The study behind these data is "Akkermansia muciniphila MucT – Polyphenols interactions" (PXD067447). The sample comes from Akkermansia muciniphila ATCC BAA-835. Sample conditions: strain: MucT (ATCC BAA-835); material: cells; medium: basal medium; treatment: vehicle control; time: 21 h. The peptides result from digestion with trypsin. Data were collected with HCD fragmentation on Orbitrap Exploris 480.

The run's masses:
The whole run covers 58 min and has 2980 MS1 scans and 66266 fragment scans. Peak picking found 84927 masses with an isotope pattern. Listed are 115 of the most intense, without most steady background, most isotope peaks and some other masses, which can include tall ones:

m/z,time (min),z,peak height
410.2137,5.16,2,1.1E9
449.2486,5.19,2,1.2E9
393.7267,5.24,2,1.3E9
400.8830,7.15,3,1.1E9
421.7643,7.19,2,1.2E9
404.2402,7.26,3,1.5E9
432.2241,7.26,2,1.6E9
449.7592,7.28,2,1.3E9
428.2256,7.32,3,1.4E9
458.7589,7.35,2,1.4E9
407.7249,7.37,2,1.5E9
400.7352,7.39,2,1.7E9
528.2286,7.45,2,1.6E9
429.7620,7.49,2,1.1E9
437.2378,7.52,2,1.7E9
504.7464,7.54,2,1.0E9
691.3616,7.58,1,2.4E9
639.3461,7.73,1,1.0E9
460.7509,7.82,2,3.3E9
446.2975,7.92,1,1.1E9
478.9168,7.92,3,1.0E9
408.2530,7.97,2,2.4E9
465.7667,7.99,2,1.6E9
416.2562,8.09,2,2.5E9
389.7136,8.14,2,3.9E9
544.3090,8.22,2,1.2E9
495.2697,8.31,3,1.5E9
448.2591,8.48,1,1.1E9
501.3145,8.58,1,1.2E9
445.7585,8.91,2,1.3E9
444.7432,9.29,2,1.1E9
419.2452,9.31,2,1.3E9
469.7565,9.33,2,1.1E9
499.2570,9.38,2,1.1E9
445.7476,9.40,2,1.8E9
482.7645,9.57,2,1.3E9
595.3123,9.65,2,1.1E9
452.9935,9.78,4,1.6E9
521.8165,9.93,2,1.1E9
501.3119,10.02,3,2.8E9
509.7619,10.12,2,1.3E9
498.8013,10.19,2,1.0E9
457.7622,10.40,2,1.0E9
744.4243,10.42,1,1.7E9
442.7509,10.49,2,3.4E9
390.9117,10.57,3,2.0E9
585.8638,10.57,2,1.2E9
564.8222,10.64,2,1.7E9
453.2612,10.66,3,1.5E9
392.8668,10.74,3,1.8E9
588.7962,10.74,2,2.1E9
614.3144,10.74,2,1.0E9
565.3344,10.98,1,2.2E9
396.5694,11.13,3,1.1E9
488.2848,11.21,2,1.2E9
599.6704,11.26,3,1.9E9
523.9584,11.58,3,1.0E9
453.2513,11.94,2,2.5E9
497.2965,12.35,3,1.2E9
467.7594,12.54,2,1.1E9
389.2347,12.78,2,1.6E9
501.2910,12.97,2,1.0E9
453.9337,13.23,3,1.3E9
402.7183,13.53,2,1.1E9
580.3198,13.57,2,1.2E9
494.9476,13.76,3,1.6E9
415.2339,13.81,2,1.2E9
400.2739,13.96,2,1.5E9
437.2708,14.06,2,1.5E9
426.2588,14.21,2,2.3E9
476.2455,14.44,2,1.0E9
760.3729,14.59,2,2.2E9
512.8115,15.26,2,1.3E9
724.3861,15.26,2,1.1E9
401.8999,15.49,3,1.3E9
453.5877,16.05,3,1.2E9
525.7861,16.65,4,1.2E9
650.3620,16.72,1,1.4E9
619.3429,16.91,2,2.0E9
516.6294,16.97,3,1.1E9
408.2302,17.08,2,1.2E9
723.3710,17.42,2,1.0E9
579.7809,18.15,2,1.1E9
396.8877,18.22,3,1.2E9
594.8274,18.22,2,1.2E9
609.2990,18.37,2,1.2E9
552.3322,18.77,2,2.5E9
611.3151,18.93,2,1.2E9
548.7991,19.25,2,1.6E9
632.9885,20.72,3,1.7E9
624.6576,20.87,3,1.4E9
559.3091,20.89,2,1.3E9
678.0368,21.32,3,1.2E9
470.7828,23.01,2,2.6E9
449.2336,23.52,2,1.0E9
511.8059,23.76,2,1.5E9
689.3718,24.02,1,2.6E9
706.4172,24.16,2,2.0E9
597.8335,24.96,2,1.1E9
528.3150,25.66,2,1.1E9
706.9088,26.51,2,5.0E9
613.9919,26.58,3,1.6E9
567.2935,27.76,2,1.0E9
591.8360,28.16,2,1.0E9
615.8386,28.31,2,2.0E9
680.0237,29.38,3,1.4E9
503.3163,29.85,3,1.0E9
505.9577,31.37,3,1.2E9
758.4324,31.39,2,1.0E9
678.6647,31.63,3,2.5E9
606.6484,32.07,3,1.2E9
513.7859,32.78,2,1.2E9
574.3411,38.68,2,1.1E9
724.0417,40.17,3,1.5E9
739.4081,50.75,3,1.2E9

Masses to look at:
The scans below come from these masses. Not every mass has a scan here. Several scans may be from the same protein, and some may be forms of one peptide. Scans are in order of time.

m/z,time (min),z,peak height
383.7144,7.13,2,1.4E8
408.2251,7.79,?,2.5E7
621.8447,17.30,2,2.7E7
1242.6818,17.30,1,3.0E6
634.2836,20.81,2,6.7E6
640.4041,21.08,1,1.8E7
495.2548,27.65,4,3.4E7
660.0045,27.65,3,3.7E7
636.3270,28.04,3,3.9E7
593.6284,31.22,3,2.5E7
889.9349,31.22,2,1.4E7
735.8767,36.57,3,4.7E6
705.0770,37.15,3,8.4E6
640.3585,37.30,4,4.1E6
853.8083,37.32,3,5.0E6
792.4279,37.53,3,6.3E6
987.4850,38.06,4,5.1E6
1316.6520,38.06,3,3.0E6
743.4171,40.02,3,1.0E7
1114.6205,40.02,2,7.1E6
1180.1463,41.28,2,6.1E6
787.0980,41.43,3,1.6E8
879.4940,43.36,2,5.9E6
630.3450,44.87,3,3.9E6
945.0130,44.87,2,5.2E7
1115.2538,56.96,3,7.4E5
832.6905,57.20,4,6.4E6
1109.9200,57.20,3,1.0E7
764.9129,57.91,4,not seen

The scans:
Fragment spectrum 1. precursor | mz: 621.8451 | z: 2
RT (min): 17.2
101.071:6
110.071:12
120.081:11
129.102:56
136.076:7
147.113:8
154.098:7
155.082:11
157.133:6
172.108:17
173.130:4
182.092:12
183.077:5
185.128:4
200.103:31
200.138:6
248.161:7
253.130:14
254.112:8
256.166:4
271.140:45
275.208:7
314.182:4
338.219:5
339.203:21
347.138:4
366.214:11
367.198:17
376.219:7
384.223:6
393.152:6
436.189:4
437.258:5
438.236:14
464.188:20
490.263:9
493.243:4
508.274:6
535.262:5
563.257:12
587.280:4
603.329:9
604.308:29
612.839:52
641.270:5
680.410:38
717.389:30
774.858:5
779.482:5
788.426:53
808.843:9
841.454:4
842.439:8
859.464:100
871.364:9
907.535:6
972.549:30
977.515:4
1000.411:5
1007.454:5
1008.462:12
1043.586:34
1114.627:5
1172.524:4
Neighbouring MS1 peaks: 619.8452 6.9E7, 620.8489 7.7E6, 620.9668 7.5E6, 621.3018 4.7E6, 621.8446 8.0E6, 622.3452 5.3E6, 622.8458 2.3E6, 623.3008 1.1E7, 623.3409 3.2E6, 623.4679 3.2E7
Potential peptides: {"QAAIAALNNGATK": "99%"}
Peak labels: 101.071 (a1) | 129.102 (y1-H2O) | 147.113 (y1) | 157.133 (int(AI-CO)) | 172.108 (a2) | 182.092 (b2-H2O) | 183.077 (b2-NH3) | 185.128 (int(AI)) | 200.103 (b2) | 248.161 (y2) | 253.130 (b3-H2O) | 254.112 (b3-NH3) | 256.166 (int(AAI)) | 271.140 (b3) | 366.214 (b4-H2O) | 367.198 (b4-NH3) | 376.219 (y4) | 384.223 (b4) | 438.236 (b5-NH3) | 490.263 (y5) | 587.280 (y6-NH3) | 604.308 (y6) | 612.839 (prec-H2O 2+) | 717.389 (y7) | 788.426 (y8) | 841.454 (y9-H2O) | 842.439 (y9-NH3) | 859.464 (y9) | 972.549 (y10) | 977.515 (b11-H2O) | 1043.586 (y11) | 1114.627 (y12)

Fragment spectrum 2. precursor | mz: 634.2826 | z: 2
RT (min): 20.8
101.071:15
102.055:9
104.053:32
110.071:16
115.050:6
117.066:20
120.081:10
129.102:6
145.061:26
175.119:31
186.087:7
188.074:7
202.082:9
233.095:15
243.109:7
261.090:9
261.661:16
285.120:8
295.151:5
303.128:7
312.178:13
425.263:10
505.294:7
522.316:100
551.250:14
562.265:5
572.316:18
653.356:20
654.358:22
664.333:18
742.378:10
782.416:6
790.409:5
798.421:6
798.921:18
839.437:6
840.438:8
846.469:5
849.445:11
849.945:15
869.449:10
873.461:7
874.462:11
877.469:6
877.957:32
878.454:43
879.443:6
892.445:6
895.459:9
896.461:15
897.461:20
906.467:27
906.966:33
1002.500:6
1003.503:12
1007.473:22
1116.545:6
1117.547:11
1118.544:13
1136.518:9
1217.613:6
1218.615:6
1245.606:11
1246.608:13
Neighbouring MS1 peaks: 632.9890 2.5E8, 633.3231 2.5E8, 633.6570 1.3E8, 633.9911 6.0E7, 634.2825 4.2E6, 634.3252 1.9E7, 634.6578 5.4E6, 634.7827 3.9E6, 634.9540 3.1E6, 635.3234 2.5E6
Potential peptides: {"MEDDIIC[Propionamide]TEK": "40%"}
Peak labels: 102.055 (immonium E) | 104.053 (immonium M) | 129.102 (y1-H2O) | 233.095 (a2) | 261.090 (b2) | 551.250 (y4) | 664.333 (y5) | 892.445 (y7) | 1007.473 (y8) | 1136.518 (y9)

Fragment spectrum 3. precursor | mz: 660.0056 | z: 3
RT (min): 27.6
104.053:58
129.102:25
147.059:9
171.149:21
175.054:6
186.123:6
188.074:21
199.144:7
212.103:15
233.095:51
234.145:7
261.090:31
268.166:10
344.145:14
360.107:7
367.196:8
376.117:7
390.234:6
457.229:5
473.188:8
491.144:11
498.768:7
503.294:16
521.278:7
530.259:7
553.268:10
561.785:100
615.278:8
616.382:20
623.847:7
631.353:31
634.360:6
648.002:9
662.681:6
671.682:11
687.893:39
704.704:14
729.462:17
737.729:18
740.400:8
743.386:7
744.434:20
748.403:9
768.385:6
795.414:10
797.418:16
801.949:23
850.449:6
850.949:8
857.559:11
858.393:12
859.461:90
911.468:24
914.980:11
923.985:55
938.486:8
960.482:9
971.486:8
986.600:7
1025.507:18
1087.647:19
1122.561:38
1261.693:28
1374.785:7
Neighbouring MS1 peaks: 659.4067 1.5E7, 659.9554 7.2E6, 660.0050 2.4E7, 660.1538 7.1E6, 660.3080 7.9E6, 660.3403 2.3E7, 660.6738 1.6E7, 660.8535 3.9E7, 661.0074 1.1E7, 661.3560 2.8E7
Potential peptides: {"MEDDIIC[Propionamide]TEKIIAERK": "90%"}
Peak labels: 104.053 (immonium M) | 129.102 (y1-H2O) | 233.095 (a2) | 261.090 (b2) | 344.145 (int(DDI)) | 360.107 (int(EDD)) | 376.117 (b3) | 457.229 (int(DDII)) | 473.188 (int(EDDI)) | 491.144 (b4) | 503.294 (y4) | 616.382 (y5) | 631.353 (y10 2+) | 687.893 (y11 2+) | 729.462 (y6) | 744.434 (y12 2+) | 801.949 (y13 2+) | 850.449 (y14-H2O 2+) | 850.949 (y14-NH3 2+) | 857.559 (y7) | 859.461 (y14 2+) | 914.980 (y15-H2O 2+) | 923.985 (y15 2+) | 986.600 (y8) | 1087.647 (y9) | 1261.693 (y10) | 1374.785 (y11)

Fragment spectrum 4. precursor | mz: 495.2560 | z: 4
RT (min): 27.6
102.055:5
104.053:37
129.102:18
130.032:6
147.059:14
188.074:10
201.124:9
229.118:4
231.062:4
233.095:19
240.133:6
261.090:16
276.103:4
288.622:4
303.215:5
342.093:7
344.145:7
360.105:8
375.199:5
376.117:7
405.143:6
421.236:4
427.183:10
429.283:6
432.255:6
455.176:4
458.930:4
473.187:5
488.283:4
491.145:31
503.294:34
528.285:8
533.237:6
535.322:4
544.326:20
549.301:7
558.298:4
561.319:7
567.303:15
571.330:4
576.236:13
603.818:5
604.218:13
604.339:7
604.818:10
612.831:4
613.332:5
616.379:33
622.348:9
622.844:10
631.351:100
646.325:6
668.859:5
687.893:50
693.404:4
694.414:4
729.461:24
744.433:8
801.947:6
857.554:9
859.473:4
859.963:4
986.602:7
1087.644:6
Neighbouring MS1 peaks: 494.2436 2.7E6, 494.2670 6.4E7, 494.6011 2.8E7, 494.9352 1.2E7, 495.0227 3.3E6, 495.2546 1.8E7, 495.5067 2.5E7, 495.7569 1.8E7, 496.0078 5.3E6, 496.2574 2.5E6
Same neutral mass as scan 3, at another charge and at about the same time. Shared peaks include that scan's y6, y7, y8, y9, y10 2+, y11 2+, y12 2+ and y13 2+.
Potential peptides: {"MEDDIIC[Propionamide]TEKIIAERK": "90%"}
Peak labels: 102.055 (immonium E) | 104.053 (immonium M) | 129.102 (y1-H2O) | 201.124 (int(DI-CO)) | 229.118 (int(DI)) | 231.062 (int(DD)) | 233.095 (a2) | 261.090 (b2) | 276.103 (int(C[Propionamide]T)) | 303.215 (y2) | 342.093 (int(EDD-H2O)) | 344.145 (int(DDI)) | 360.105 (int(EDD)) | 376.117 (b3) | 405.143 (int(C[Propionamide]TE)) | 421.236 (y10 3+) | 429.283 (y7 2+) | 432.255 (y3) | 458.930 (y11 3+) | 473.187 (int(EDDI)) | 491.145 (b4) | 503.294 (y4) | 533.237 (int(C[Propionamide]TEK)) | 535.322 (y9-H2O 2+) | 544.326 (y9 2+) | 616.379 (y5) | 622.348 (y10-H2O 2+) | 622.844 (y10-H2O 2+ 13C) | 631.351 (y10 2+) | 687.893 (y11 2+) | 729.461 (y6) | 744.433 (y12 2+) | 801.947 (y13 2+) | 857.554 (y7) | 986.602 (y8) | 1087.644 (y9)

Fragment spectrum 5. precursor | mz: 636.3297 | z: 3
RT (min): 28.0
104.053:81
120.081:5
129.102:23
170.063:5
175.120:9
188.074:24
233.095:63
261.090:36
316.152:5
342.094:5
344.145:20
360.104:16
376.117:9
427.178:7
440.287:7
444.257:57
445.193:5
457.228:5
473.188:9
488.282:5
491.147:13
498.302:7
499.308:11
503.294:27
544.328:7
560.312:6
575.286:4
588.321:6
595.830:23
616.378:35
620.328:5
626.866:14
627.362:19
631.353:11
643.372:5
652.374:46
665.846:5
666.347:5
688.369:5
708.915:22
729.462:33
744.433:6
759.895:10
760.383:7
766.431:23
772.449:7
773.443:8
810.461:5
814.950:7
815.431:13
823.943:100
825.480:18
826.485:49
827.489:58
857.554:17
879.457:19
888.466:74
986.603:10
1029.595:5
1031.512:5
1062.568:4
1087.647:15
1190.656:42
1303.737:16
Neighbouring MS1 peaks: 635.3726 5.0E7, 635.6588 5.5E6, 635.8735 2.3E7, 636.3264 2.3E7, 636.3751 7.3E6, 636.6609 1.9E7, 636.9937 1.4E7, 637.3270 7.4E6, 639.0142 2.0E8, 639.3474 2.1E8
Against scan 4, this peptide measures about 71.03 Da lighter. Shared peaks include that scan's b4, y4, y5, y6, y7, y8, y9 and y9 2+. Moved by the same mass, divided by the ion's charge: scan 4's y10 2+ to 595.830, y11 2+ to 652.374, y12 2+ to 708.915, y13 2+ to 766.431.
Potential peptides: {"MEDDIICTEKIIAERK": "99%"}
Peak labels: 104.053 (immonium M) | 129.102 (y1-H2O) | 233.095 (a2) | 261.090 (b2) | 342.094 (int(EDD-H2O)) | 344.145 (int(DDI)) | 360.104 (int(EDD)) | 376.117 (b3) | 457.228 (int(DDII)) | 473.188 (int(EDDI)) | 491.147 (b4) | 503.294 (y4) | 544.328 (y9 2+) | 595.830 (y10 2+) | 616.378 (y5) | 643.372 (y11-H2O 2+) | 652.374 (y11 2+) | 708.915 (y12 2+) | 729.462 (y6) | 766.431 (y13 2+) | 815.431 (y14-NH3 2+) | 823.943 (y14 2+) | 857.554 (y7) | 879.457 (y15-H2O 2+) | 888.466 (y15 2+) | 986.603 (y8) | 1087.647 (y9) | 1190.656 (y10) | 1303.737 (y11)

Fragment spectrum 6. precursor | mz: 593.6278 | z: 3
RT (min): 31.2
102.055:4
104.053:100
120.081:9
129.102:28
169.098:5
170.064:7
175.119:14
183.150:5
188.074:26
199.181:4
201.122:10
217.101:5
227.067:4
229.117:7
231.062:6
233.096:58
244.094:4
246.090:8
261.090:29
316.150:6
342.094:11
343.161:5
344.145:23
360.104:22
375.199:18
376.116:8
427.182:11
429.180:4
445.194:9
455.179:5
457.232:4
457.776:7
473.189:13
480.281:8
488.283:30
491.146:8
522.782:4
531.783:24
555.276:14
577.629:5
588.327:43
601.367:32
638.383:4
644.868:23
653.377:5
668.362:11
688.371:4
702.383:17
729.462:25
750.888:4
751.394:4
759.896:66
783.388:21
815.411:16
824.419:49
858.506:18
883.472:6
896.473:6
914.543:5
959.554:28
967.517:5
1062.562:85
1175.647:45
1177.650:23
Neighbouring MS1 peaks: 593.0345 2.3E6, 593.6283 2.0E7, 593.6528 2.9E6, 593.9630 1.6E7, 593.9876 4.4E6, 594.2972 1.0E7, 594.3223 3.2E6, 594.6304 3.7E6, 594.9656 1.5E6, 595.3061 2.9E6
Relative to scan 5, this peptide measures about 128.11 Da lighter. The peaks in common include scan 5's b2, b3 and b4. Shifted by that mass: that scan's y5 to 488.283 (y4 here), y6 to 601.367 (y5 here), y7 to 729.462 (y6 here), y8 to 858.506 (y7 here), y9 to 959.554 (y8 here).
Potential peptides: {"MEDDIICTEKIIAER": "99%"}
Peak labels: 102.055 (immonium E) | 104.053 (immonium M) | 175.119 (y1) | 201.122 (int(DI-CO)) | 217.101 (int(IC)) | 229.117 (int(DI)) | 231.062 (int(DD)) | 233.096 (a2) | 261.090 (b2) | 342.094 (int(EDD-H2O)) | 344.145 (int(DDI)) | 360.104 (int(EDD)) | 375.199 (y3) | 376.116 (b3) | 457.232 (int(DDII)) | 473.189 (int(EDDI)) | 480.281 (y8 2+) | 488.283 (y4) | 491.146 (b4) | 522.782 (y9-H2O 2+) | 531.783 (y9 2+) | 588.327 (y10 2+) | 601.367 (y5) | 644.868 (y11 2+) | 702.383 (y12 2+) | 729.462 (y6) | 750.888 (y13-H2O 2+) | 751.394 (y13-H2O 2+ 13C) | 759.896 (y13 2+) | 815.411 (y14-H2O 2+) | 824.419 (y14 2+) | 858.506 (y7) | 959.554 (y8) | 1062.562 (y9) | 1175.647 (y10)
Probably mixed in: MNEVKPIALDLSSYAK (3+), giving 246.090 (b2) | 555.276 (y5) | 668.362 (y6) | 783.388 (y7) | 883.472 (b8) | 896.473 (y8) | 967.517 (y9) | 1177.650 (y11)

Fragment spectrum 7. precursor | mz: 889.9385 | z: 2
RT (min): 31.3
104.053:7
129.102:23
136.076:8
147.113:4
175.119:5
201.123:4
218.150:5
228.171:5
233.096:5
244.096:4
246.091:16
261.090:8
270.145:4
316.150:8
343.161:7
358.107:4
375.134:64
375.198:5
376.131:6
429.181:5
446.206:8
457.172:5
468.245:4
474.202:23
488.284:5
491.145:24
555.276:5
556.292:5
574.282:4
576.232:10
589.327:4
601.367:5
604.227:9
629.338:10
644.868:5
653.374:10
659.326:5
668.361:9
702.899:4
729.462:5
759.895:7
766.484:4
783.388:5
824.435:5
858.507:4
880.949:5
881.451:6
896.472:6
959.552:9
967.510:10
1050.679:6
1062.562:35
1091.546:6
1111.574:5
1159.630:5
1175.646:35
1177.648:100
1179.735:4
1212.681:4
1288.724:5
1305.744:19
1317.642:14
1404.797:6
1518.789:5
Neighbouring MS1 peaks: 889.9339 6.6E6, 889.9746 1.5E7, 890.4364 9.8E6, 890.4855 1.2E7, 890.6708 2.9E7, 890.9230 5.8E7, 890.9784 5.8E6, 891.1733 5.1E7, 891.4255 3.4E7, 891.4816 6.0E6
The same neutral mass as scan 6, at another charge and at about the same time. Recurring here: scan 6's y5, y6, y7, y8, y9, y10, y11 2+ and y13 2+.
Potential peptides: {"MEDDIICTEKIIAER": "99%"}
Peak labels: 104.053 (immonium M) | 175.119 (y1) | 233.096 (a2) | 261.090 (b2) | 358.107 (b3-H2O) | 375.198 (y3) | 488.284 (y4) | 491.145 (b4) | 576.232 (a5) | 601.367 (y5) | 604.227 (b5) | 644.868 (y11 2+) | 729.462 (y6) | 759.895 (y13 2+) | 858.507 (y7) | 959.552 (y8) | 1062.562 (y9) | 1175.646 (y10) | 1288.724 (y11) | 1518.789 (y13)
Probably mixed in: MNEVKPIALDLSSYAK (2+), giving 147.113 (y1) | 218.150 (y2) | 246.091 (b2) | 375.134 (b3) | 468.245 (y4) | 474.202 (b4) | 555.276 (y5) | 668.361 (y6) | 783.388 (y7) | 896.472 (y8) | 967.510 (y9) | 1177.648 (y11) | 1305.744 (y12)

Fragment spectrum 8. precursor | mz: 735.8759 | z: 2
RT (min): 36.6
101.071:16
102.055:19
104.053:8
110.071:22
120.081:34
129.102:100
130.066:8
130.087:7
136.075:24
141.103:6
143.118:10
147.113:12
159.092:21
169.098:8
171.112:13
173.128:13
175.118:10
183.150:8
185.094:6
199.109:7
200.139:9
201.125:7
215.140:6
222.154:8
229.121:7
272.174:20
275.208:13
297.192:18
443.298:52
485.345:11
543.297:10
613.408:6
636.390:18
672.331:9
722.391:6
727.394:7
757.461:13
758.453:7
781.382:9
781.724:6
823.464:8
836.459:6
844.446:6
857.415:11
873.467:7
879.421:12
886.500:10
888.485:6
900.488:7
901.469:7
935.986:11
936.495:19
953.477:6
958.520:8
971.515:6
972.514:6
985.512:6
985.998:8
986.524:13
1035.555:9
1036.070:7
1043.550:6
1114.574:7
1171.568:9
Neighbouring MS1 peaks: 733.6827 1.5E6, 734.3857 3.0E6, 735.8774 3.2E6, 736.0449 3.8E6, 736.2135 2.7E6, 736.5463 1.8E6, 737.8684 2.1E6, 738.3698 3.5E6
Potential peptides: no peptide assigned

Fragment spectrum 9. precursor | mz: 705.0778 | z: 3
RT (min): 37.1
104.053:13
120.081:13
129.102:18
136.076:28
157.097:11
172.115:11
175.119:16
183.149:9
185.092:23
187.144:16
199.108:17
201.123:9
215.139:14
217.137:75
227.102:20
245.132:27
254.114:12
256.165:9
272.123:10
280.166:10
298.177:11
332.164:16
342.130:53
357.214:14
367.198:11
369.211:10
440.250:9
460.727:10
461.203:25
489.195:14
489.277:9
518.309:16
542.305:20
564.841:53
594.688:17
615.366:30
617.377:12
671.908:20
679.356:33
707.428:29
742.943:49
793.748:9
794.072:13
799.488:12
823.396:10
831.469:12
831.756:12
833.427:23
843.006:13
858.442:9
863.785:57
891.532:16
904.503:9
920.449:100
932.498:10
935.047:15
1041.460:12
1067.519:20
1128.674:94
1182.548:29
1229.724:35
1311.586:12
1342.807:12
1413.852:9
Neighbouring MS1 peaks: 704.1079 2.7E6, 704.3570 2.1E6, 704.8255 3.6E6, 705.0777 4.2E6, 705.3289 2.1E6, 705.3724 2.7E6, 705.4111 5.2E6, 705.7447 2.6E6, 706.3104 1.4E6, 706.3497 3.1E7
Potential peptides: {"MISPSIAALTPSLTLKVTNR": "99%"}
Peak labels: 104.053 (immonium M) | 157.097 (int(SP-CO)) | 175.119 (y1) | 185.092 (int(SP)) | 187.144 (int(LT-CO)) | 199.108 (int(TP)) | 201.123 (int(IS)) | 215.139 (int(LT)) | 217.137 (a2) | 245.132 (b2) | 254.114 (int(SPS-H2O)) | 256.165 (int(IAA)) | 272.123 (int(SPS)) | 280.166 (int(ISP-H2O)) | 298.177 (int(ISP)) | 332.164 (b3) | 357.214 (int(AALT)) | 369.211 (int(PSIA)) | 440.250 (int(PSIAA)) | 489.277 (y4) | 564.841 (y10 2+) | 594.688 (y17 3+) | 615.366 (y11 2+) | 617.377 (y5) | 671.908 (y12 2+) | 707.428 (y13 2+) | 742.943 (y14 2+) | 799.488 (y15 2+) | 843.006 (y16 2+) | 891.532 (y17 2+) | 935.047 (y18 2+) | 1128.674 (y10) | 1229.724 (y11) | 1342.807 (y12) | 1413.852 (y13)

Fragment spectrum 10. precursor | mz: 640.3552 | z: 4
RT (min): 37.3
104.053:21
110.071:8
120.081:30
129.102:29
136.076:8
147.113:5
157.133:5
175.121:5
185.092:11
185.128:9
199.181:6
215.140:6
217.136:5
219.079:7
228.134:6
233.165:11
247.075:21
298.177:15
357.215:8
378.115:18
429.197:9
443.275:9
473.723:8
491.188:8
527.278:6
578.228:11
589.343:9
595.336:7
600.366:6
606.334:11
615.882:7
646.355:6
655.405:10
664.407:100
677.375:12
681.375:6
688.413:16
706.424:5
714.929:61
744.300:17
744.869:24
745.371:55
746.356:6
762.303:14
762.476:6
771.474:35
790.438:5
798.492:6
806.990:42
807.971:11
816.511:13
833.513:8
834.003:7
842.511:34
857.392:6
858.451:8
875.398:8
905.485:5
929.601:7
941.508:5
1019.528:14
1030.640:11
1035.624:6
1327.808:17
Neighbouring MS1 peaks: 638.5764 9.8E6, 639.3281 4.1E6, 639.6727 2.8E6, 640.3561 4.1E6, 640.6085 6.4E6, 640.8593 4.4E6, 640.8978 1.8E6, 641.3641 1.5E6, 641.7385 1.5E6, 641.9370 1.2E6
Potential peptides: {"MDMISPSIAALTPSLTLKVTNRAK": "99%"}
Peak labels: 104.053 (immonium M) | 129.102 (y1-H2O) | 147.113 (y1) | 157.133 (int(IA-CO)) | 185.092 (int(SP)) | 185.128 (int(IA)) | 215.140 (int(LT)) | 219.079 (a2) | 247.075 (b2) | 298.177 (int(ISP)) | 357.215 (int(AALT)) | 378.115 (b3) | 443.275 (y12 3+) | 578.228 (b5) | 589.343 (y5) | 615.882 (y11 2+) | 655.405 (y12-H2O 2+) | 664.407 (y12 2+) | 688.413 (y6) | 706.424 (y13-NH3 2+) | 714.929 (y13 2+) | 744.300 (b7-H2O) | 762.476 (y14-H2O 2+) | 771.474 (y14 2+) | 798.492 (y7-H2O) | 806.990 (y15 2+) | 816.511 (y7) | 833.513 (y16-H2O 2+) | 834.003 (y16-NH3 2+) | 842.511 (y16 2+) | 857.392 (b8-H2O) | 875.398 (b8) | 1030.640 (y9) | 1327.808 (y12)

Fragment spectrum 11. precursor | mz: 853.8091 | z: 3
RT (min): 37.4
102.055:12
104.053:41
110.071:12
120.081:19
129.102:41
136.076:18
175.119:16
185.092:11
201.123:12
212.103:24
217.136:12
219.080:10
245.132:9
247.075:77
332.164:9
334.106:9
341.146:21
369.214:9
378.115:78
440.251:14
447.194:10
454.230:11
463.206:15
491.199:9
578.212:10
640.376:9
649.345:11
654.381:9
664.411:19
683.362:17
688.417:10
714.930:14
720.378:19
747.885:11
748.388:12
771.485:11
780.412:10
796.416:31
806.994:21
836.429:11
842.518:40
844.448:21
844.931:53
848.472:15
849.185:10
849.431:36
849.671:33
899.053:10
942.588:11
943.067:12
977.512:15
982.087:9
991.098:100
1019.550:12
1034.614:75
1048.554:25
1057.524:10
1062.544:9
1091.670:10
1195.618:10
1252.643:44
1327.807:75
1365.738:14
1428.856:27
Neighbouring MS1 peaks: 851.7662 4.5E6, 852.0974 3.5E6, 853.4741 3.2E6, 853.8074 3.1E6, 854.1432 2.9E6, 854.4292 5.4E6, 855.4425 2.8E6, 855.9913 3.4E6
Potential peptides: {"MDMISPSIAALTPSLTLKVTNRAK with an M+1 precursor": "90%"}
Peak labels: 104.053 (immonium M) | 129.102 (y1-H2O) | 185.092 (int(SP)) | 201.123 (y2-NH3) | 217.136 (int(MI-CO)) | 219.080 (a2) | 245.132 (int(MI)) | 247.075 (b2) | 332.164 (int(MIS)) | 369.214 (int(PSIA)) | 378.115 (b3) | 440.251 (int(PSIAA)) | 447.194 (int(DMIS)) | 463.206 (a4) | 491.199 (b4) | 664.411 (y12 2+) | 688.417 (y6) | 714.930 (y13 2+) | 771.485 (y14 2+) | 806.994 (y15 2+) | 842.518 (y16 2+) | 899.053 (y17 2+) | 982.087 (y19-H2O 2+) | 991.098 (y19 2+) | 1034.614 (y20 2+) | 1327.807 (y12) | 1428.856 (y13)

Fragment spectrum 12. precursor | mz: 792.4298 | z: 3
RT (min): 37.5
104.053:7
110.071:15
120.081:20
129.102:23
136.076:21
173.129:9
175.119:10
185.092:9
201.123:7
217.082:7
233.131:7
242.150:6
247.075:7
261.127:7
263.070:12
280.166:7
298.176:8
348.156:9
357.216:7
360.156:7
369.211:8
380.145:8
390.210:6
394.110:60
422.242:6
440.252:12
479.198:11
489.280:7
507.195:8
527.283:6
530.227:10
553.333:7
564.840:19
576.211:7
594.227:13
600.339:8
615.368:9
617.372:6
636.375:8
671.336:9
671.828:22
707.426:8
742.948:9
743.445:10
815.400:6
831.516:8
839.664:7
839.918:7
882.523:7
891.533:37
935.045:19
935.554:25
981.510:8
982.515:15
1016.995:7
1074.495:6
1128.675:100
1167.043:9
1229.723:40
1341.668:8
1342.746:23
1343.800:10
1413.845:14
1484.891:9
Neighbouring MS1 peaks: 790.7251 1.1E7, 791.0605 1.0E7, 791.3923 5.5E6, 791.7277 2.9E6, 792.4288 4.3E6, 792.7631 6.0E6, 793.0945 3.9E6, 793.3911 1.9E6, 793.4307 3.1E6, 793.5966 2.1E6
Against scan 9, the neutral mass is about 262.06 Da heavier. The peaks in common include scan 9's y10 2+, y11, y11 2+, y13, y13 2+, y14 2+, y17 2+ and y18 2+. Shifted by that mass: that scan's b2 to 507.195 (b4 here), b3 to 594.227 (b5 here).
Potential peptides: {"M[Oxidation]DMISPSIAALTPSLTLKVTNR": "50%", "MDM[Oxidation]ISPSIAALTPSLTLKVTNR": "45%"}
Peak labels under the best match: 104.053 (immonium M) | 173.129 (int(IS-CO)) | 175.119 (y1) | 185.092 (int(SP)) | 201.123 (int(IS)) | 247.075 (int(DM)) | 263.070 (b2) | 280.166 (int(ISP-H2O)) | 298.176 (int(ISP)) | 357.216 (y6-NH3 2+) | 369.211 (int(PSIA)) | 390.210 (y3) | 394.110 (b3) | 440.252 (int(PSIAA)) | 479.198 (a4) | 489.280 (y4) | 507.195 (b4) | 530.227 (b5-CH4SO) | 553.333 (int(PSIAAL)) | 564.840 (y10 2+) | 576.211 (b5-H2O) | 594.227 (b5) | 615.368 (y11 2+) | 617.372 (y5) | 707.426 (y13 2+) | 742.948 (y14 2+) | 743.445 (y14 2+ 13C) | 882.523 (y17-H2O 2+) | 891.533 (y17 2+) | 935.045 (y18 2+) | 935.554 (y18 2+ 13C) | 1128.675 (y10) | 1229.723 (y11) | 1413.845 (y13) | 1484.891 (y14)

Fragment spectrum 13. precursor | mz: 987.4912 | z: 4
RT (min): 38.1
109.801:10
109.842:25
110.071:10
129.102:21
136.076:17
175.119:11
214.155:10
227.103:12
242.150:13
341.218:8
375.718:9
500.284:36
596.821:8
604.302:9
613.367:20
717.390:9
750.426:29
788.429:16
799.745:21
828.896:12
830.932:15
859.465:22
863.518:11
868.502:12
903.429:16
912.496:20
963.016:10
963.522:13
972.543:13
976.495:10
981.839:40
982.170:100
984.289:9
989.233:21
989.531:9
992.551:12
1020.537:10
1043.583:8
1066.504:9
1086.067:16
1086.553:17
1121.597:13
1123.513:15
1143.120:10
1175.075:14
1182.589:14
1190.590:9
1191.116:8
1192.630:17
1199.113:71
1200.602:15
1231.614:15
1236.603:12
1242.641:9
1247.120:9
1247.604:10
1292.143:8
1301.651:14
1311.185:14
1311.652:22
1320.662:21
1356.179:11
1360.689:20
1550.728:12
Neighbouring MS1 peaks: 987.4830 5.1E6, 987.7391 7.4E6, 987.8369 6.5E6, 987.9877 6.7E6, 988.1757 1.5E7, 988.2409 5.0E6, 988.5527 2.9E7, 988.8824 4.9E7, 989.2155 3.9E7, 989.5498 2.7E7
Relative to scan 1, the neutral mass is about 2704.26 Da heavier. Recurring here: that scan's y6, y7, y8, y9, y10 and y11.
Potential peptides: {"AMKASGEEVYGLAGGEPEMDTPENIKQAAIAALNNGATK": "90%"}
Peak labels: 129.102 (y1-H2O) | 136.076 (immonium Y) | 604.302 (y6) | 717.390 (y7) | 788.429 (y8) | 799.745 (y23 3+) | 859.465 (y9) | 903.429 (b9) | 912.496 (y18 2+) | 963.016 (y19 2+) | 963.522 (y19 2+ 13C) | 972.543 (y10) | 1020.537 (y20 2+) | 1043.583 (y11) | 1066.504 (b10) | 1086.067 (y21 2+) | 1123.513 (b11) | 1182.589 (y35 3+) | 1190.590 (y23-NH3 2+) | 1199.113 (y23 2+) | 1236.603 (b12) | 1292.143 (y25 2+) | 1311.652 (y26-H2O 2+) | 1320.662 (y26 2+) | 1356.179 (y27 2+) | 1550.728 (b16)
Probably mixed in: QLVQEYGREPTPEEIAEEIHLPVER (3+), giving 175.119 (y1) | 242.150 (b2) | 341.218 (b3) | 500.284 (y4) | 613.367 (y5) | 750.426 (y6) | 863.518 (y7) | 992.551 (y8) | 1121.597 (y9) | 1192.630 (y10) | 1200.602 (b10) | 1301.651 (b11)

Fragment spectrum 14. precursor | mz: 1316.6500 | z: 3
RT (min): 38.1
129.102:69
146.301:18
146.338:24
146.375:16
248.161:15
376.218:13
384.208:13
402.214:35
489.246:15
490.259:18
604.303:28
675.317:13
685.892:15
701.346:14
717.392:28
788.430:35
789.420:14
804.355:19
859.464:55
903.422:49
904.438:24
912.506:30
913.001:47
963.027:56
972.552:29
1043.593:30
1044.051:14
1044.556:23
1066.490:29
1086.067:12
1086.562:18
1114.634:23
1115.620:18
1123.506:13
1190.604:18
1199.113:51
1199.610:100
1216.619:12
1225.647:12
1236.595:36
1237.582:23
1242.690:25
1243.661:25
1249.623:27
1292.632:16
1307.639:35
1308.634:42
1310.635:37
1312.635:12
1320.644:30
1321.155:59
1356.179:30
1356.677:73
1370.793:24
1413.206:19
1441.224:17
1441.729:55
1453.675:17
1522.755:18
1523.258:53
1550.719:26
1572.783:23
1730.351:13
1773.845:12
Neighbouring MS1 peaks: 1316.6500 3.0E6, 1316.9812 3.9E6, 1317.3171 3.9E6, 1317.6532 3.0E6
Potential peptides: {"AMKASGEEVYGLAGGEPEMDTPEN[Deamidated]IKQAAIAALNNGATK": "35%", "AMKASGEEVYGLAGGEPEMDTPENIKQAAIAALNNGATK with an M+1 precursor": "30%"}
Peak labels under the best match: 129.102 (y1-H2O) | 248.161 (y2) | 376.218 (y4) | 384.208 (b4-H2O) | 402.214 (b4) | 489.246 (b5) | 490.259 (y5) | 604.303 (y6) | 675.317 (b7) | 685.892 (y14 2+) | 717.392 (y7) | 788.430 (y8) | 804.355 (b8) | 859.464 (y9) | 903.422 (b9) | 913.001 (y18 2+) | 972.552 (y10) | 1043.593 (y11) | 1066.490 (b10) | 1086.562 (y21 2+) | 1114.634 (y12) | 1123.506 (b11) | 1190.604 (y23-H2O 2+) | 1199.610 (y23 2+) | 1225.647 (y13-NH3) | 1236.595 (b12) | 1242.690 (y13) | 1292.632 (y25 2+) | 1307.639 (b13) | 1308.634 (b13 13C) | 1310.635 (prec-H2O 3+) | 1312.635 (y26-NH3 2+) | 1321.155 (y26 2+) | 1356.677 (y27 2+) | 1370.793 (y14) | 1413.206 (y28 2+) | 1441.729 (y29 2+) | 1523.258 (y30 2+) | 1550.719 (b16) | 1572.783 (y31 2+) | 1730.351 (y34 2+) | 1773.845 (y35 2+)

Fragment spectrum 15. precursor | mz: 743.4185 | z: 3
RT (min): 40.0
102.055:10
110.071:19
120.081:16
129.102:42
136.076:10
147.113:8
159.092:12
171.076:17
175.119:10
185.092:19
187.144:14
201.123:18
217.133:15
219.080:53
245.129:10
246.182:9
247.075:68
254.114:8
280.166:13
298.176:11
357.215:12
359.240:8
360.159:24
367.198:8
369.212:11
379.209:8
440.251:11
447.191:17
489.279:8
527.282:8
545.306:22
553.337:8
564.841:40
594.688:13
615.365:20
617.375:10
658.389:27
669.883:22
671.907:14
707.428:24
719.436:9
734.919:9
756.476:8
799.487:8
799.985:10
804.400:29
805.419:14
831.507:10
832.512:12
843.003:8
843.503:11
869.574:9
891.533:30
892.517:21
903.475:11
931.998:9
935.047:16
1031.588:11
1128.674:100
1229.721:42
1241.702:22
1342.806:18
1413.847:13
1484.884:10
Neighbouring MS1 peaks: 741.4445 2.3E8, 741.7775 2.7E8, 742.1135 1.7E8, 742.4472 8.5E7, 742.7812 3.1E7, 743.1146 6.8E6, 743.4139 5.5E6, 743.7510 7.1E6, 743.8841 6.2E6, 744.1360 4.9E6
Against scan 9, the neutral mass is about 115.02 Da heavier. Shared peaks include scan 9's y12, y12 2+, y13, y13 2+, y15 2+, y16 2+, y17 2+ and y18 2+. Shifted by that mass: that scan's b2 to 360.159 (b3 here), b3 to 447.191 (b4 here).
Potential peptides: {"DMISPSIAALTPSLTLKVTNR": "99%"}
Peak labels: 175.119 (y1) | 185.092 (int(SP)) | 201.123 (int(IS)) | 219.080 (a2) | 247.075 (b2) | 280.166 (int(ISP-H2O)) | 298.176 (int(ISP)) | 357.215 (y6-NH3 2+) | 360.159 (b3) | 369.212 (int(PSIA)) | 440.251 (int(PSIAA)) | 447.191 (b4) | 489.279 (y4) | 553.337 (int(PSIAAL)) | 564.841 (y10 2+) | 615.365 (y11 2+) | 617.375 (y5) | 671.907 (y12 2+) | 707.428 (y13 2+) | 799.487 (y15 2+) | 799.985 (y15 2+ 13C) | 831.507 (y7) | 843.003 (y16 2+) | 843.503 (y16 2+ 13C) | 891.533 (y17 2+) | 935.047 (y18 2+) | 1128.674 (y10) | 1229.721 (y11) | 1342.806 (y12) | 1413.847 (y13) | 1484.884 (y14)

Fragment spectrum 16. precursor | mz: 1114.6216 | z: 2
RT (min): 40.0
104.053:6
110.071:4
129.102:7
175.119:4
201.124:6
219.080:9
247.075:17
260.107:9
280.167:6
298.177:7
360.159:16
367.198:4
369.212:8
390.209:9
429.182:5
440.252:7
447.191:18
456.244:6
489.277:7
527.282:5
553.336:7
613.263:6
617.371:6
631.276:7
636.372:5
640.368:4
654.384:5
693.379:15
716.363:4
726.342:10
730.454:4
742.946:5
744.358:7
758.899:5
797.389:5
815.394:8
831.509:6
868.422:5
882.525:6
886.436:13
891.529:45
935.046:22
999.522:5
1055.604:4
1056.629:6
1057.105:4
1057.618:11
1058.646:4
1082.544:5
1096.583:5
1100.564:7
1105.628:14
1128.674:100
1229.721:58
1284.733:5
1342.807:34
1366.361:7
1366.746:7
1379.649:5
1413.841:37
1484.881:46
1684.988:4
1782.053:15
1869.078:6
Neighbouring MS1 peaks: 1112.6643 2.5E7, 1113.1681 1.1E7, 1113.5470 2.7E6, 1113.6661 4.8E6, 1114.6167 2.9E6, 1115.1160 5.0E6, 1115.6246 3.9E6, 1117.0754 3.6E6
The same neutral mass as scan 15, at another charge and at about the same time. Recurring here: scan 15's y7, y10, y11, y12, y13, y14, y17 2+ and y18 2+.
Potential peptides: {"DMISPSIAALTPSLTLKVTNR": "99%"}
Peak labels: 104.053 (immonium M) | 175.119 (y1) | 201.124 (int(IS)) | 219.080 (a2) | 247.075 (b2) | 280.167 (int(ISP-H2O)) | 298.177 (int(ISP)) | 360.159 (b3) | 369.212 (int(PSIA)) | 390.209 (y3) | 429.182 (b4-H2O) | 440.252 (int(PSIAA)) | 447.191 (b4) | 489.277 (y4) | 553.336 (int(PSIAAL)) | 613.263 (b6-H2O) | 617.371 (y5) | 631.276 (b6) | 716.363 (a7) | 726.342 (b7-H2O) | 730.454 (y6) | 742.946 (y14 2+) | 744.358 (b7) | 797.389 (b8-H2O) | 815.394 (b8) | 831.509 (y7) | 868.422 (b9-H2O) | 882.525 (y17-H2O 2+) | 886.436 (b9) | 891.529 (y17 2+) | 935.046 (y18 2+) | 999.522 (b10) | 1057.105 (y20 2+) | 1082.544 (b11-H2O) | 1100.564 (b11) | 1128.674 (y10) | 1229.721 (y11) | 1342.807 (y12) | 1413.841 (y13) | 1484.881 (y14) | 1684.988 (y16) | 1782.053 (y17) | 1869.078 (y18)

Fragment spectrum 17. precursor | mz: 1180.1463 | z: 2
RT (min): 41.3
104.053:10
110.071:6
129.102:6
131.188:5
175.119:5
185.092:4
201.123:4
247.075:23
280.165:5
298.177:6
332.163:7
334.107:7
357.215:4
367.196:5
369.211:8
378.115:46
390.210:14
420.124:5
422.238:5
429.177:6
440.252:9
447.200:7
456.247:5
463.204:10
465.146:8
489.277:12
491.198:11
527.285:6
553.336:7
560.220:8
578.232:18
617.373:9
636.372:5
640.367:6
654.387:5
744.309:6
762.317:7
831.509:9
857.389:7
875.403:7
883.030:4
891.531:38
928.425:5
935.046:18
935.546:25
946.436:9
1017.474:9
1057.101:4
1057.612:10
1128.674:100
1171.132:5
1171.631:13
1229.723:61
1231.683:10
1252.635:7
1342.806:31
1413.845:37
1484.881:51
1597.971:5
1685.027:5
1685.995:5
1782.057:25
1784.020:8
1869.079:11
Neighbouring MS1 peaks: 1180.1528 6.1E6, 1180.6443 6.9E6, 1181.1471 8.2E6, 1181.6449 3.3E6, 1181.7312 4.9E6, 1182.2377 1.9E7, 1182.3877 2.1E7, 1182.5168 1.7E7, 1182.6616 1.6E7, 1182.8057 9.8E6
Compared with scan 15, this peptide measures about 131.04 Da heavier. The peaks in common include that scan's y7, y10, y11, y12, y13, y14, y17 2+ and y18 2+. Shifted by that mass: scan 15's b2 to 378.115 (b3 here), b3 to 491.198 (b4 here), b4 to 578.232 (b5 here).
Potential peptides: {"MDMISPSIAALTPSLTLKVTNR": "99%"}
Peak labels: 104.053 (immonium M) | 175.119 (y1) | 185.092 (int(SP)) | 201.123 (int(IS)) | 247.075 (b2) | 280.165 (int(ISP-H2O)) | 298.177 (int(ISP)) | 332.163 (int(MIS)) | 357.215 (int(AALT)) | 369.211 (int(PSIA)) | 378.115 (b3) | 390.210 (y3) | 440.252 (int(PSIAA)) | 463.204 (a4) | 489.277 (y4) | 491.198 (b4) | 553.336 (int(PSIAAL)) | 560.220 (b5-H2O) | 578.232 (b5) | 617.373 (y5) | 744.309 (b7-H2O) | 762.317 (b7) | 831.509 (y7) | 857.389 (b8-H2O) | 875.403 (b8) | 891.531 (y17 2+) | 928.425 (b9-H2O) | 935.046 (y18 2+) | 935.546 (y18 2+ 13C) | 946.436 (b9) | 1017.474 (b10) | 1057.101 (y20 2+) | 1057.612 (y20 2+ 13C) | 1128.674 (y10) | 1171.132 (prec-H2O 2+) | 1171.631 (prec-NH3 2+) | 1229.723 (y11) | 1342.806 (y12) | 1413.845 (y13) | 1484.881 (y14) | 1597.971 (y15) | 1782.057 (y17) | 1869.079 (y18)

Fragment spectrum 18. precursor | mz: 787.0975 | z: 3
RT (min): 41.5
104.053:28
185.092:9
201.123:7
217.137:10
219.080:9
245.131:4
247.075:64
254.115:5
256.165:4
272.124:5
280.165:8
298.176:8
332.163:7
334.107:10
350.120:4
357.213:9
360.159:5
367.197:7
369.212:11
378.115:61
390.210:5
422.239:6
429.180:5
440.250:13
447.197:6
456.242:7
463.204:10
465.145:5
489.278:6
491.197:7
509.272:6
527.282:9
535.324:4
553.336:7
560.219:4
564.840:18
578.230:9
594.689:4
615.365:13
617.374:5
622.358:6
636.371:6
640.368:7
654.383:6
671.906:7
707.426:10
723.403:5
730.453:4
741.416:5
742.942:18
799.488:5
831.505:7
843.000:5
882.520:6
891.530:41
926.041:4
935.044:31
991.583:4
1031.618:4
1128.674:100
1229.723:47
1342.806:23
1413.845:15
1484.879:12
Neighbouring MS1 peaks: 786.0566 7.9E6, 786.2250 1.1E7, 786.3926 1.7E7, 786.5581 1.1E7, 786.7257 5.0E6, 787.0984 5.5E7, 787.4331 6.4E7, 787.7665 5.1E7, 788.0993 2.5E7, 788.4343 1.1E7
The same neutral mass as scan 17, at another charge and at about the same time. Shared peaks include scan 17's y7, y10, y11, y12, y13, y14, y17 2+ and y18 2+.
Potential peptides: {"MDMISPSIAALTPSLTLKVTNR": "99%"}
Peak labels: 104.053 (immonium M) | 185.092 (int(SP)) | 201.123 (int(IS)) | 217.137 (int(MI-CO)) | 219.080 (a2) | 245.131 (int(MI)) | 247.075 (b2) | 254.115 (int(SPS-H2O)) | 256.165 (int(IAA)) | 272.124 (int(SPS)) | 280.165 (int(ISP-H2O)) | 298.176 (int(ISP)) | 332.163 (int(MIS)) | 350.120 (a3) | 357.213 (int(AALT)) | 360.159 (int(DMI)) | 369.212 (int(PSIA)) | 378.115 (b3) | 390.210 (y3) | 440.250 (int(PSIAA)) | 463.204 (a4) | 489.278 (y4) | 491.197 (b4) | 553.336 (int(PSIAAL)) | 560.219 (b5-H2O) | 564.840 (y10 2+) | 578.230 (b5) | 615.365 (y11 2+) | 617.374 (y5) | 671.906 (y12 2+) | 707.426 (y13 2+) | 730.453 (y6) | 742.942 (y14 2+) | 799.488 (y15 2+) | 831.505 (y7) | 843.000 (y16 2+) | 882.520 (y17-H2O 2+) | 891.530 (y17 2+) | 926.041 (y18-H2O 2+) | 935.044 (y18 2+) | 991.583 (y19 2+) | 1031.618 (y9) | 1128.674 (y10) | 1229.723 (y11) | 1342.806 (y12) | 1413.845 (y13) | 1484.879 (y14)

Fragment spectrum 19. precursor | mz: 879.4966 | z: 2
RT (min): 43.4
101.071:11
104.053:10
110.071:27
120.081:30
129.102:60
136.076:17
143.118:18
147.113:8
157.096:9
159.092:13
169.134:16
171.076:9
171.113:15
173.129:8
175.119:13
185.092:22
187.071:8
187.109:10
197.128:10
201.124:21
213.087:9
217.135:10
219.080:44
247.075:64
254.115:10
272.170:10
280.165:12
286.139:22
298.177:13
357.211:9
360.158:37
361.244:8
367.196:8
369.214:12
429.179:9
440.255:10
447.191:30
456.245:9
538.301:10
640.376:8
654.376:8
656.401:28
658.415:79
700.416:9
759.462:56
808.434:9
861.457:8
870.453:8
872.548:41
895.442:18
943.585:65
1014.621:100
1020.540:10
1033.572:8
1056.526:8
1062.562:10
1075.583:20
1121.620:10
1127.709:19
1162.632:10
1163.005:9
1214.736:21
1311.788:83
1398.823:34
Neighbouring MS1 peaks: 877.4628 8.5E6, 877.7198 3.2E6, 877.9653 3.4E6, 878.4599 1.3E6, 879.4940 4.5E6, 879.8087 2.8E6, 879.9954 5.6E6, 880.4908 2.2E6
Relative to scan 16, this peptide measures about 470.25 Da lighter. Shared peaks include that scan's b2, b3 and b4. Shifted by that mass: scan 16's y10 to 658.415 (y6 here), y11 to 759.462 (y7 here), y12 to 872.548 (y8 here), y13 to 943.585 (y9 here), y14 to 1014.621 (y10 here).
Potential peptides: {"DMISPSIAALTPSLTLK": "90%"}
Peak labels: 104.053 (immonium M) | 129.102 (y1-H2O) | 147.113 (y1) | 157.096 (int(SP-CO)) | 173.129 (int(IS-CO)) | 185.092 (int(SP)) | 201.124 (int(IS)) | 219.080 (a2) | 247.075 (b2) | 280.165 (int(ISP-H2O)) | 286.139 (int(TPS)) | 298.177 (int(ISP)) | 357.211 (int(AALT)) | 360.158 (b3) | 361.244 (y3) | 369.214 (int(PSIA)) | 429.179 (b4-H2O) | 447.191 (b4) | 656.401 (y13 2+) | 658.415 (y6) | 759.462 (y7) | 872.548 (y8) | 943.585 (y9) | 1014.621 (y10) | 1127.709 (y11) | 1214.736 (y12) | 1311.788 (y13) | 1398.823 (y14)

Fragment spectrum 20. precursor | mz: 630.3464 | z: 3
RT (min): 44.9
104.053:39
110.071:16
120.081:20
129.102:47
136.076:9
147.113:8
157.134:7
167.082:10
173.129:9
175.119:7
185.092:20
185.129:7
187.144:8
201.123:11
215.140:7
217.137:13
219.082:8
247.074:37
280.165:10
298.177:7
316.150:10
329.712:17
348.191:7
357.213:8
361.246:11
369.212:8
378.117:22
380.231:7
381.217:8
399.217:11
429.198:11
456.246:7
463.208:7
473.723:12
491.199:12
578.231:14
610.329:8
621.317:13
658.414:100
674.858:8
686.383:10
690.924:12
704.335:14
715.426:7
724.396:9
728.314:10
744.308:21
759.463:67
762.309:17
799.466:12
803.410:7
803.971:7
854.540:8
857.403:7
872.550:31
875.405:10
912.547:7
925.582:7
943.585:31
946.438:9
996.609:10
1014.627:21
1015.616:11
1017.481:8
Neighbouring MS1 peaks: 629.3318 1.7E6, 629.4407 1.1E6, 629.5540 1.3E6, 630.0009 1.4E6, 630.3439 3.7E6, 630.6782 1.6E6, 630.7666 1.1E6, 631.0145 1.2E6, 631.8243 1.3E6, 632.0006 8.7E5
Against scan 19, this peptide measures about 131.04 Da heavier. Shared peaks include scan 19's y1, y3, y6, y7, y8, y9 and y10. Moved by the same mass: that scan's b2 to 378.117 (b3 here), b3 to 491.199 (b4 here), b4 to 578.231 (b5 here).
Potential peptides: {"MDMISPSIAALTPSLTLK": "99%"}
Peak labels: 104.053 (immonium M) | 129.102 (y1-H2O) | 147.113 (y1) | 157.134 (int(IA-CO)) | 167.082 (int(SP-H2O)) | 173.129 (int(IS-CO)) | 185.092 (int(SP)) | 185.129 (int(IA)) | 187.144 (int(LT-CO)) | 201.123 (int(IS)) | 215.140 (int(LT)) | 219.082 (a2) | 247.074 (b2) | 280.165 (int(ISP-H2O)) | 298.177 (int(ISP)) | 329.712 (y6 2+) | 357.213 (int(AALT)) | 361.246 (y3) | 369.212 (int(PSIA)) | 378.117 (b3) | 380.231 (y7 2+) | 463.208 (a4) | 491.199 (b4) | 578.231 (b5) | 658.414 (y6) | 744.308 (b7-H2O) | 759.463 (y7) | 762.309 (b7) | 854.540 (y8-H2O) | 857.403 (b8-H2O) | 872.550 (y8) | 875.405 (b8) | 925.582 (y9-H2O) | 943.585 (y9) | 946.438 (b9) | 996.609 (y10-H2O) | 1014.627 (y10) | 1017.481 (b10)

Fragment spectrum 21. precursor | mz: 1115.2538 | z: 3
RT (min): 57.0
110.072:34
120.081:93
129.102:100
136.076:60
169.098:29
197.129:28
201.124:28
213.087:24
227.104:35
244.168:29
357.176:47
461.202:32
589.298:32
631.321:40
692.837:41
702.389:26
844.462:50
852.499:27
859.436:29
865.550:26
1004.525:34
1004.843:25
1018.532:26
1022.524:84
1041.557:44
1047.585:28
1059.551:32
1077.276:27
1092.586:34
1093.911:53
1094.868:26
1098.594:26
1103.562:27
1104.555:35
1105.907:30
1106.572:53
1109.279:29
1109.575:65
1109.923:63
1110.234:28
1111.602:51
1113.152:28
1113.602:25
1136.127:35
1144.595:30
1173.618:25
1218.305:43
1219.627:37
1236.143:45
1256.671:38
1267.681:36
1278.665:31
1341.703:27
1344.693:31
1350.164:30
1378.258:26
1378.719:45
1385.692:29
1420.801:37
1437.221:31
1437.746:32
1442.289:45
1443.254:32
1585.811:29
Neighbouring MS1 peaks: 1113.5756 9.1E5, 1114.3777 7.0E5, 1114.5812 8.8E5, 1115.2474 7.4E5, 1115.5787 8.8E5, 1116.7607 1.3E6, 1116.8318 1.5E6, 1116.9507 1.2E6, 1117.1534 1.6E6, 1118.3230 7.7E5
Potential peptides: {"DRIM[Oxidation]VPAEILDDFIAALQDIRETLKQQGE": "60%"}
Peak labels: 120.081 (immonium F) | 461.202 (y4) | 589.298 (y5) | 631.321 (b5) | 692.837 (b12 2+) | 702.389 (y6) | 1041.557 (b9) | 1109.575 (prec-NH3 3+) | 1442.289 (b25 2+)

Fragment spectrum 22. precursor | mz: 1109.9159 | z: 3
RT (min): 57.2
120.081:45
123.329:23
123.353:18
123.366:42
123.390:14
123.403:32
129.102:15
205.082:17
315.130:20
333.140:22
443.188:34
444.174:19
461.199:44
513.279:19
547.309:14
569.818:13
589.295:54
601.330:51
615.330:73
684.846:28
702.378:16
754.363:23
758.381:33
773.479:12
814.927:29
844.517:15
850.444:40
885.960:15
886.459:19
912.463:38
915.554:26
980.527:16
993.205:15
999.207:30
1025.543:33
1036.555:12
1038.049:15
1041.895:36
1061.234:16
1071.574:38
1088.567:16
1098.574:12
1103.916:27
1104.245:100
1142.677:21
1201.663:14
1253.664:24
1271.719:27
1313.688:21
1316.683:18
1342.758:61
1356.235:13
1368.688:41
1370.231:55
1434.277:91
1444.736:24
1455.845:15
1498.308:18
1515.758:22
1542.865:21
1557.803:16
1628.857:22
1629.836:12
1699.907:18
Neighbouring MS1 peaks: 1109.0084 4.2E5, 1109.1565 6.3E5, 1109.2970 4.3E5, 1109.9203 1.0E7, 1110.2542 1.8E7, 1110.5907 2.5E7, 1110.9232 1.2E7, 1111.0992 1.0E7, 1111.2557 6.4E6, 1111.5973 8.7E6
Potential peptides: {"DRIMVPAEILDDFIAALQDIRETLKQQGE": "99%"}
Peak labels: 120.081 (immonium F) | 205.082 (y2) | 315.130 (y3-H2O) | 333.140 (y3) | 443.188 (y4-H2O) | 444.174 (y4-NH3) | 461.199 (y4) | 513.279 (b9 2+) | 569.818 (b10 2+) | 589.295 (y5) | 601.330 (y10 2+) | 615.330 (b5) | 684.846 (b12 2+) | 702.378 (y6) | 758.381 (b13 2+) | 814.927 (b14 2+) | 850.444 (b15 2+) | 885.960 (b16 2+) | 886.459 (b16 2+ 13C) | 912.463 (b8) | 980.527 (y17 2+) | 1025.543 (b9) | 1038.049 (y18 2+) | 1071.574 (y28 3+) | 1088.567 (y9) | 1103.916 (prec-H2O 3+) | 1104.245 (prec-NH3 3+) | 1201.663 (y10) | 1253.664 (b11) | 1313.688 (b23 2+) | 1316.683 (y11) | 1368.688 (b12) | 1370.231 (b24 2+) | 1434.277 (b25 2+) | 1444.736 (y12) | 1498.308 (b26 2+) | 1515.758 (b13) | 1557.803 (y13) | 1628.857 (b14) | 1699.907 (y15)

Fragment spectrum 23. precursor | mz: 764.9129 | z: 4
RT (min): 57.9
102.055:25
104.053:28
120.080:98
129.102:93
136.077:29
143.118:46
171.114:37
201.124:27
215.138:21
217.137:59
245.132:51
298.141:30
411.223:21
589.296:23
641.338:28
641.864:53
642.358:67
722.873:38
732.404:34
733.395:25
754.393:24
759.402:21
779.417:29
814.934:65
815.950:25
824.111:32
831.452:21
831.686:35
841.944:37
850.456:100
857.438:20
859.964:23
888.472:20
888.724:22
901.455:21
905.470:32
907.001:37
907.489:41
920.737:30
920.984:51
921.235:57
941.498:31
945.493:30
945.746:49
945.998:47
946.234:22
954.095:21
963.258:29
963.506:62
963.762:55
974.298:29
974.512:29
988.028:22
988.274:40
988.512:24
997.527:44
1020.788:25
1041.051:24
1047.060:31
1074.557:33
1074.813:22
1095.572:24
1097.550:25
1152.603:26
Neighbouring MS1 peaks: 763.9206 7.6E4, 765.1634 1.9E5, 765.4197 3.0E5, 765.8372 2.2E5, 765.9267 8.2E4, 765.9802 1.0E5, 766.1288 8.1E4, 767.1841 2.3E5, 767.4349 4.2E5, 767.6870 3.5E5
Potential peptides: {"IMVPAEILDDFIAALQDIRETLKQQGE": "90%"}
Peak labels: 102.055 (immonium E) | 104.053 (immonium M) | 120.080 (immonium F) | 217.137 (a2) | 245.132 (b2) | 298.141 (int(PAE)) | 411.223 (int(PAEI)) | 589.296 (y5) | 641.338 (b6) | 722.873 (y12 2+) | 779.417 (y13 2+) | 814.934 (y14 2+) | 841.944 (y15-NH3 2+) | 850.456 (y15 2+) | 907.001 (y16 2+) | 1095.572 (y19 2+) | 1097.550 (b10)

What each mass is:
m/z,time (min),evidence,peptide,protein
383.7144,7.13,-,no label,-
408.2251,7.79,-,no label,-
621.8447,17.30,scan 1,QAAIAALNNGATK,Aminotransferase (B2ULM2)
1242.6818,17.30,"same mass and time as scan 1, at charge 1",QAAIAALNNGATK,Aminotransferase (B2ULM2)
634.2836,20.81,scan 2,MEDDIIC[Propionamide]TEK (only a guess),"PUR-alpha/beta/gamma DNA/RNA-binding (B2UP77), if the peptide is right"
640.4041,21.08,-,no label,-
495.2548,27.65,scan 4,MEDDIIC[Propionamide]TEKIIAERK,PUR-alpha/beta/gamma DNA/RNA-binding (B2UP77)
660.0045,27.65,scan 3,MEDDIIC[Propionamide]TEKIIAERK,PUR-alpha/beta/gamma DNA/RNA-binding (B2UP77)
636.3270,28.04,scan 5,MEDDIICTEKIIAERK,PUR-alpha/beta/gamma DNA/RNA-binding (B2UP77)
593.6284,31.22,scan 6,MEDDIICTEKIIAER,PUR-alpha/beta/gamma DNA/RNA-binding (B2UP77)
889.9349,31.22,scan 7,MEDDIICTEKIIAER,PUR-alpha/beta/gamma DNA/RNA-binding (B2UP77)
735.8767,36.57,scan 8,no label,-
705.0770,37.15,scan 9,MISPSIAALTPSLTLKVTNR,Aminotransferase (B2ULM2)
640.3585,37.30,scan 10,MDMISPSIAALTPSLTLKVTNRAK,Aminotransferase (B2ULM2)
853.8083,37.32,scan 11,MDMISPSIAALTPSLTLKVTNRAK with an M+1 precursor,Aminotransferase (B2ULM2)
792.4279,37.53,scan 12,M[Oxidation]DMISPSIAALTPSLTLKVTNR (site uncertain),Aminotransferase (B2ULM2)
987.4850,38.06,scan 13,AMKASGEEVYGLAGGEPEMDTPENIKQAAIAALNNGATK,Aminotransferase (B2ULM2)
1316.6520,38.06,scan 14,AMKASGEEVYGLAGGEPEMDTPEN[Deamidated]IKQAAIAALNNGATK (only a guess),"Aminotransferase (B2ULM2), if the peptide is right"
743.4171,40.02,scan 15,DMISPSIAALTPSLTLKVTNR,Aminotransferase (B2ULM2)
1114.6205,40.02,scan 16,DMISPSIAALTPSLTLKVTNR,Aminotransferase (B2ULM2)
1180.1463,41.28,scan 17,MDMISPSIAALTPSLTLKVTNR,Aminotransferase (B2ULM2)
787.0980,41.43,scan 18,MDMISPSIAALTPSLTLKVTNR,Aminotransferase (B2ULM2)
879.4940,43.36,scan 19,DMISPSIAALTPSLTLK,Aminotransferase (B2ULM2)
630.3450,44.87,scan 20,MDMISPSIAALTPSLTLK,Aminotransferase (B2ULM2)
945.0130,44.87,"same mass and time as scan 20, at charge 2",MDMISPSIAALTPSLTLK,Aminotransferase (B2ULM2)
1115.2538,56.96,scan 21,DRIM[Oxidation]VPAEILDDFIAALQDIRETLKQQGE (uncertain),"PUR-alpha/beta/gamma DNA/RNA-binding (B2UP77), if the peptide is right"
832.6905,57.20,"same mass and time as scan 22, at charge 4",DRIMVPAEILDDFIAALQDIRETLKQQGE,PUR-alpha/beta/gamma DNA/RNA-binding (B2UP77)
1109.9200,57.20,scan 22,DRIMVPAEILDDFIAALQDIRETLKQQGE,PUR-alpha/beta/gamma DNA/RNA-binding (B2UP77)
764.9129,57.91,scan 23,IMVPAEILDDFIAALQDIRETLKQQGE,PUR-alpha/beta/gamma DNA/RNA-binding (B2UP77)

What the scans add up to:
- Scans 1, 9, 10, 11, 12, 13, 15, 16, 17, 18, 19 and 20: 8 peptides of Aminotransferase (Amuc_1589, B2ULM2). These scans cover residues 1-63 of its 388 residues. Scan 14 may belong here too.
- Scans 3, 4, 5, 6, 7, 22 and 23: 4 peptides of PUR-alpha/beta/gamma DNA/RNA-binding (Amuc_2038, B2UP77). These scans cover residues 1-16 and 42-70 of its 70 residues. Scans 2 and 21 may belong here too.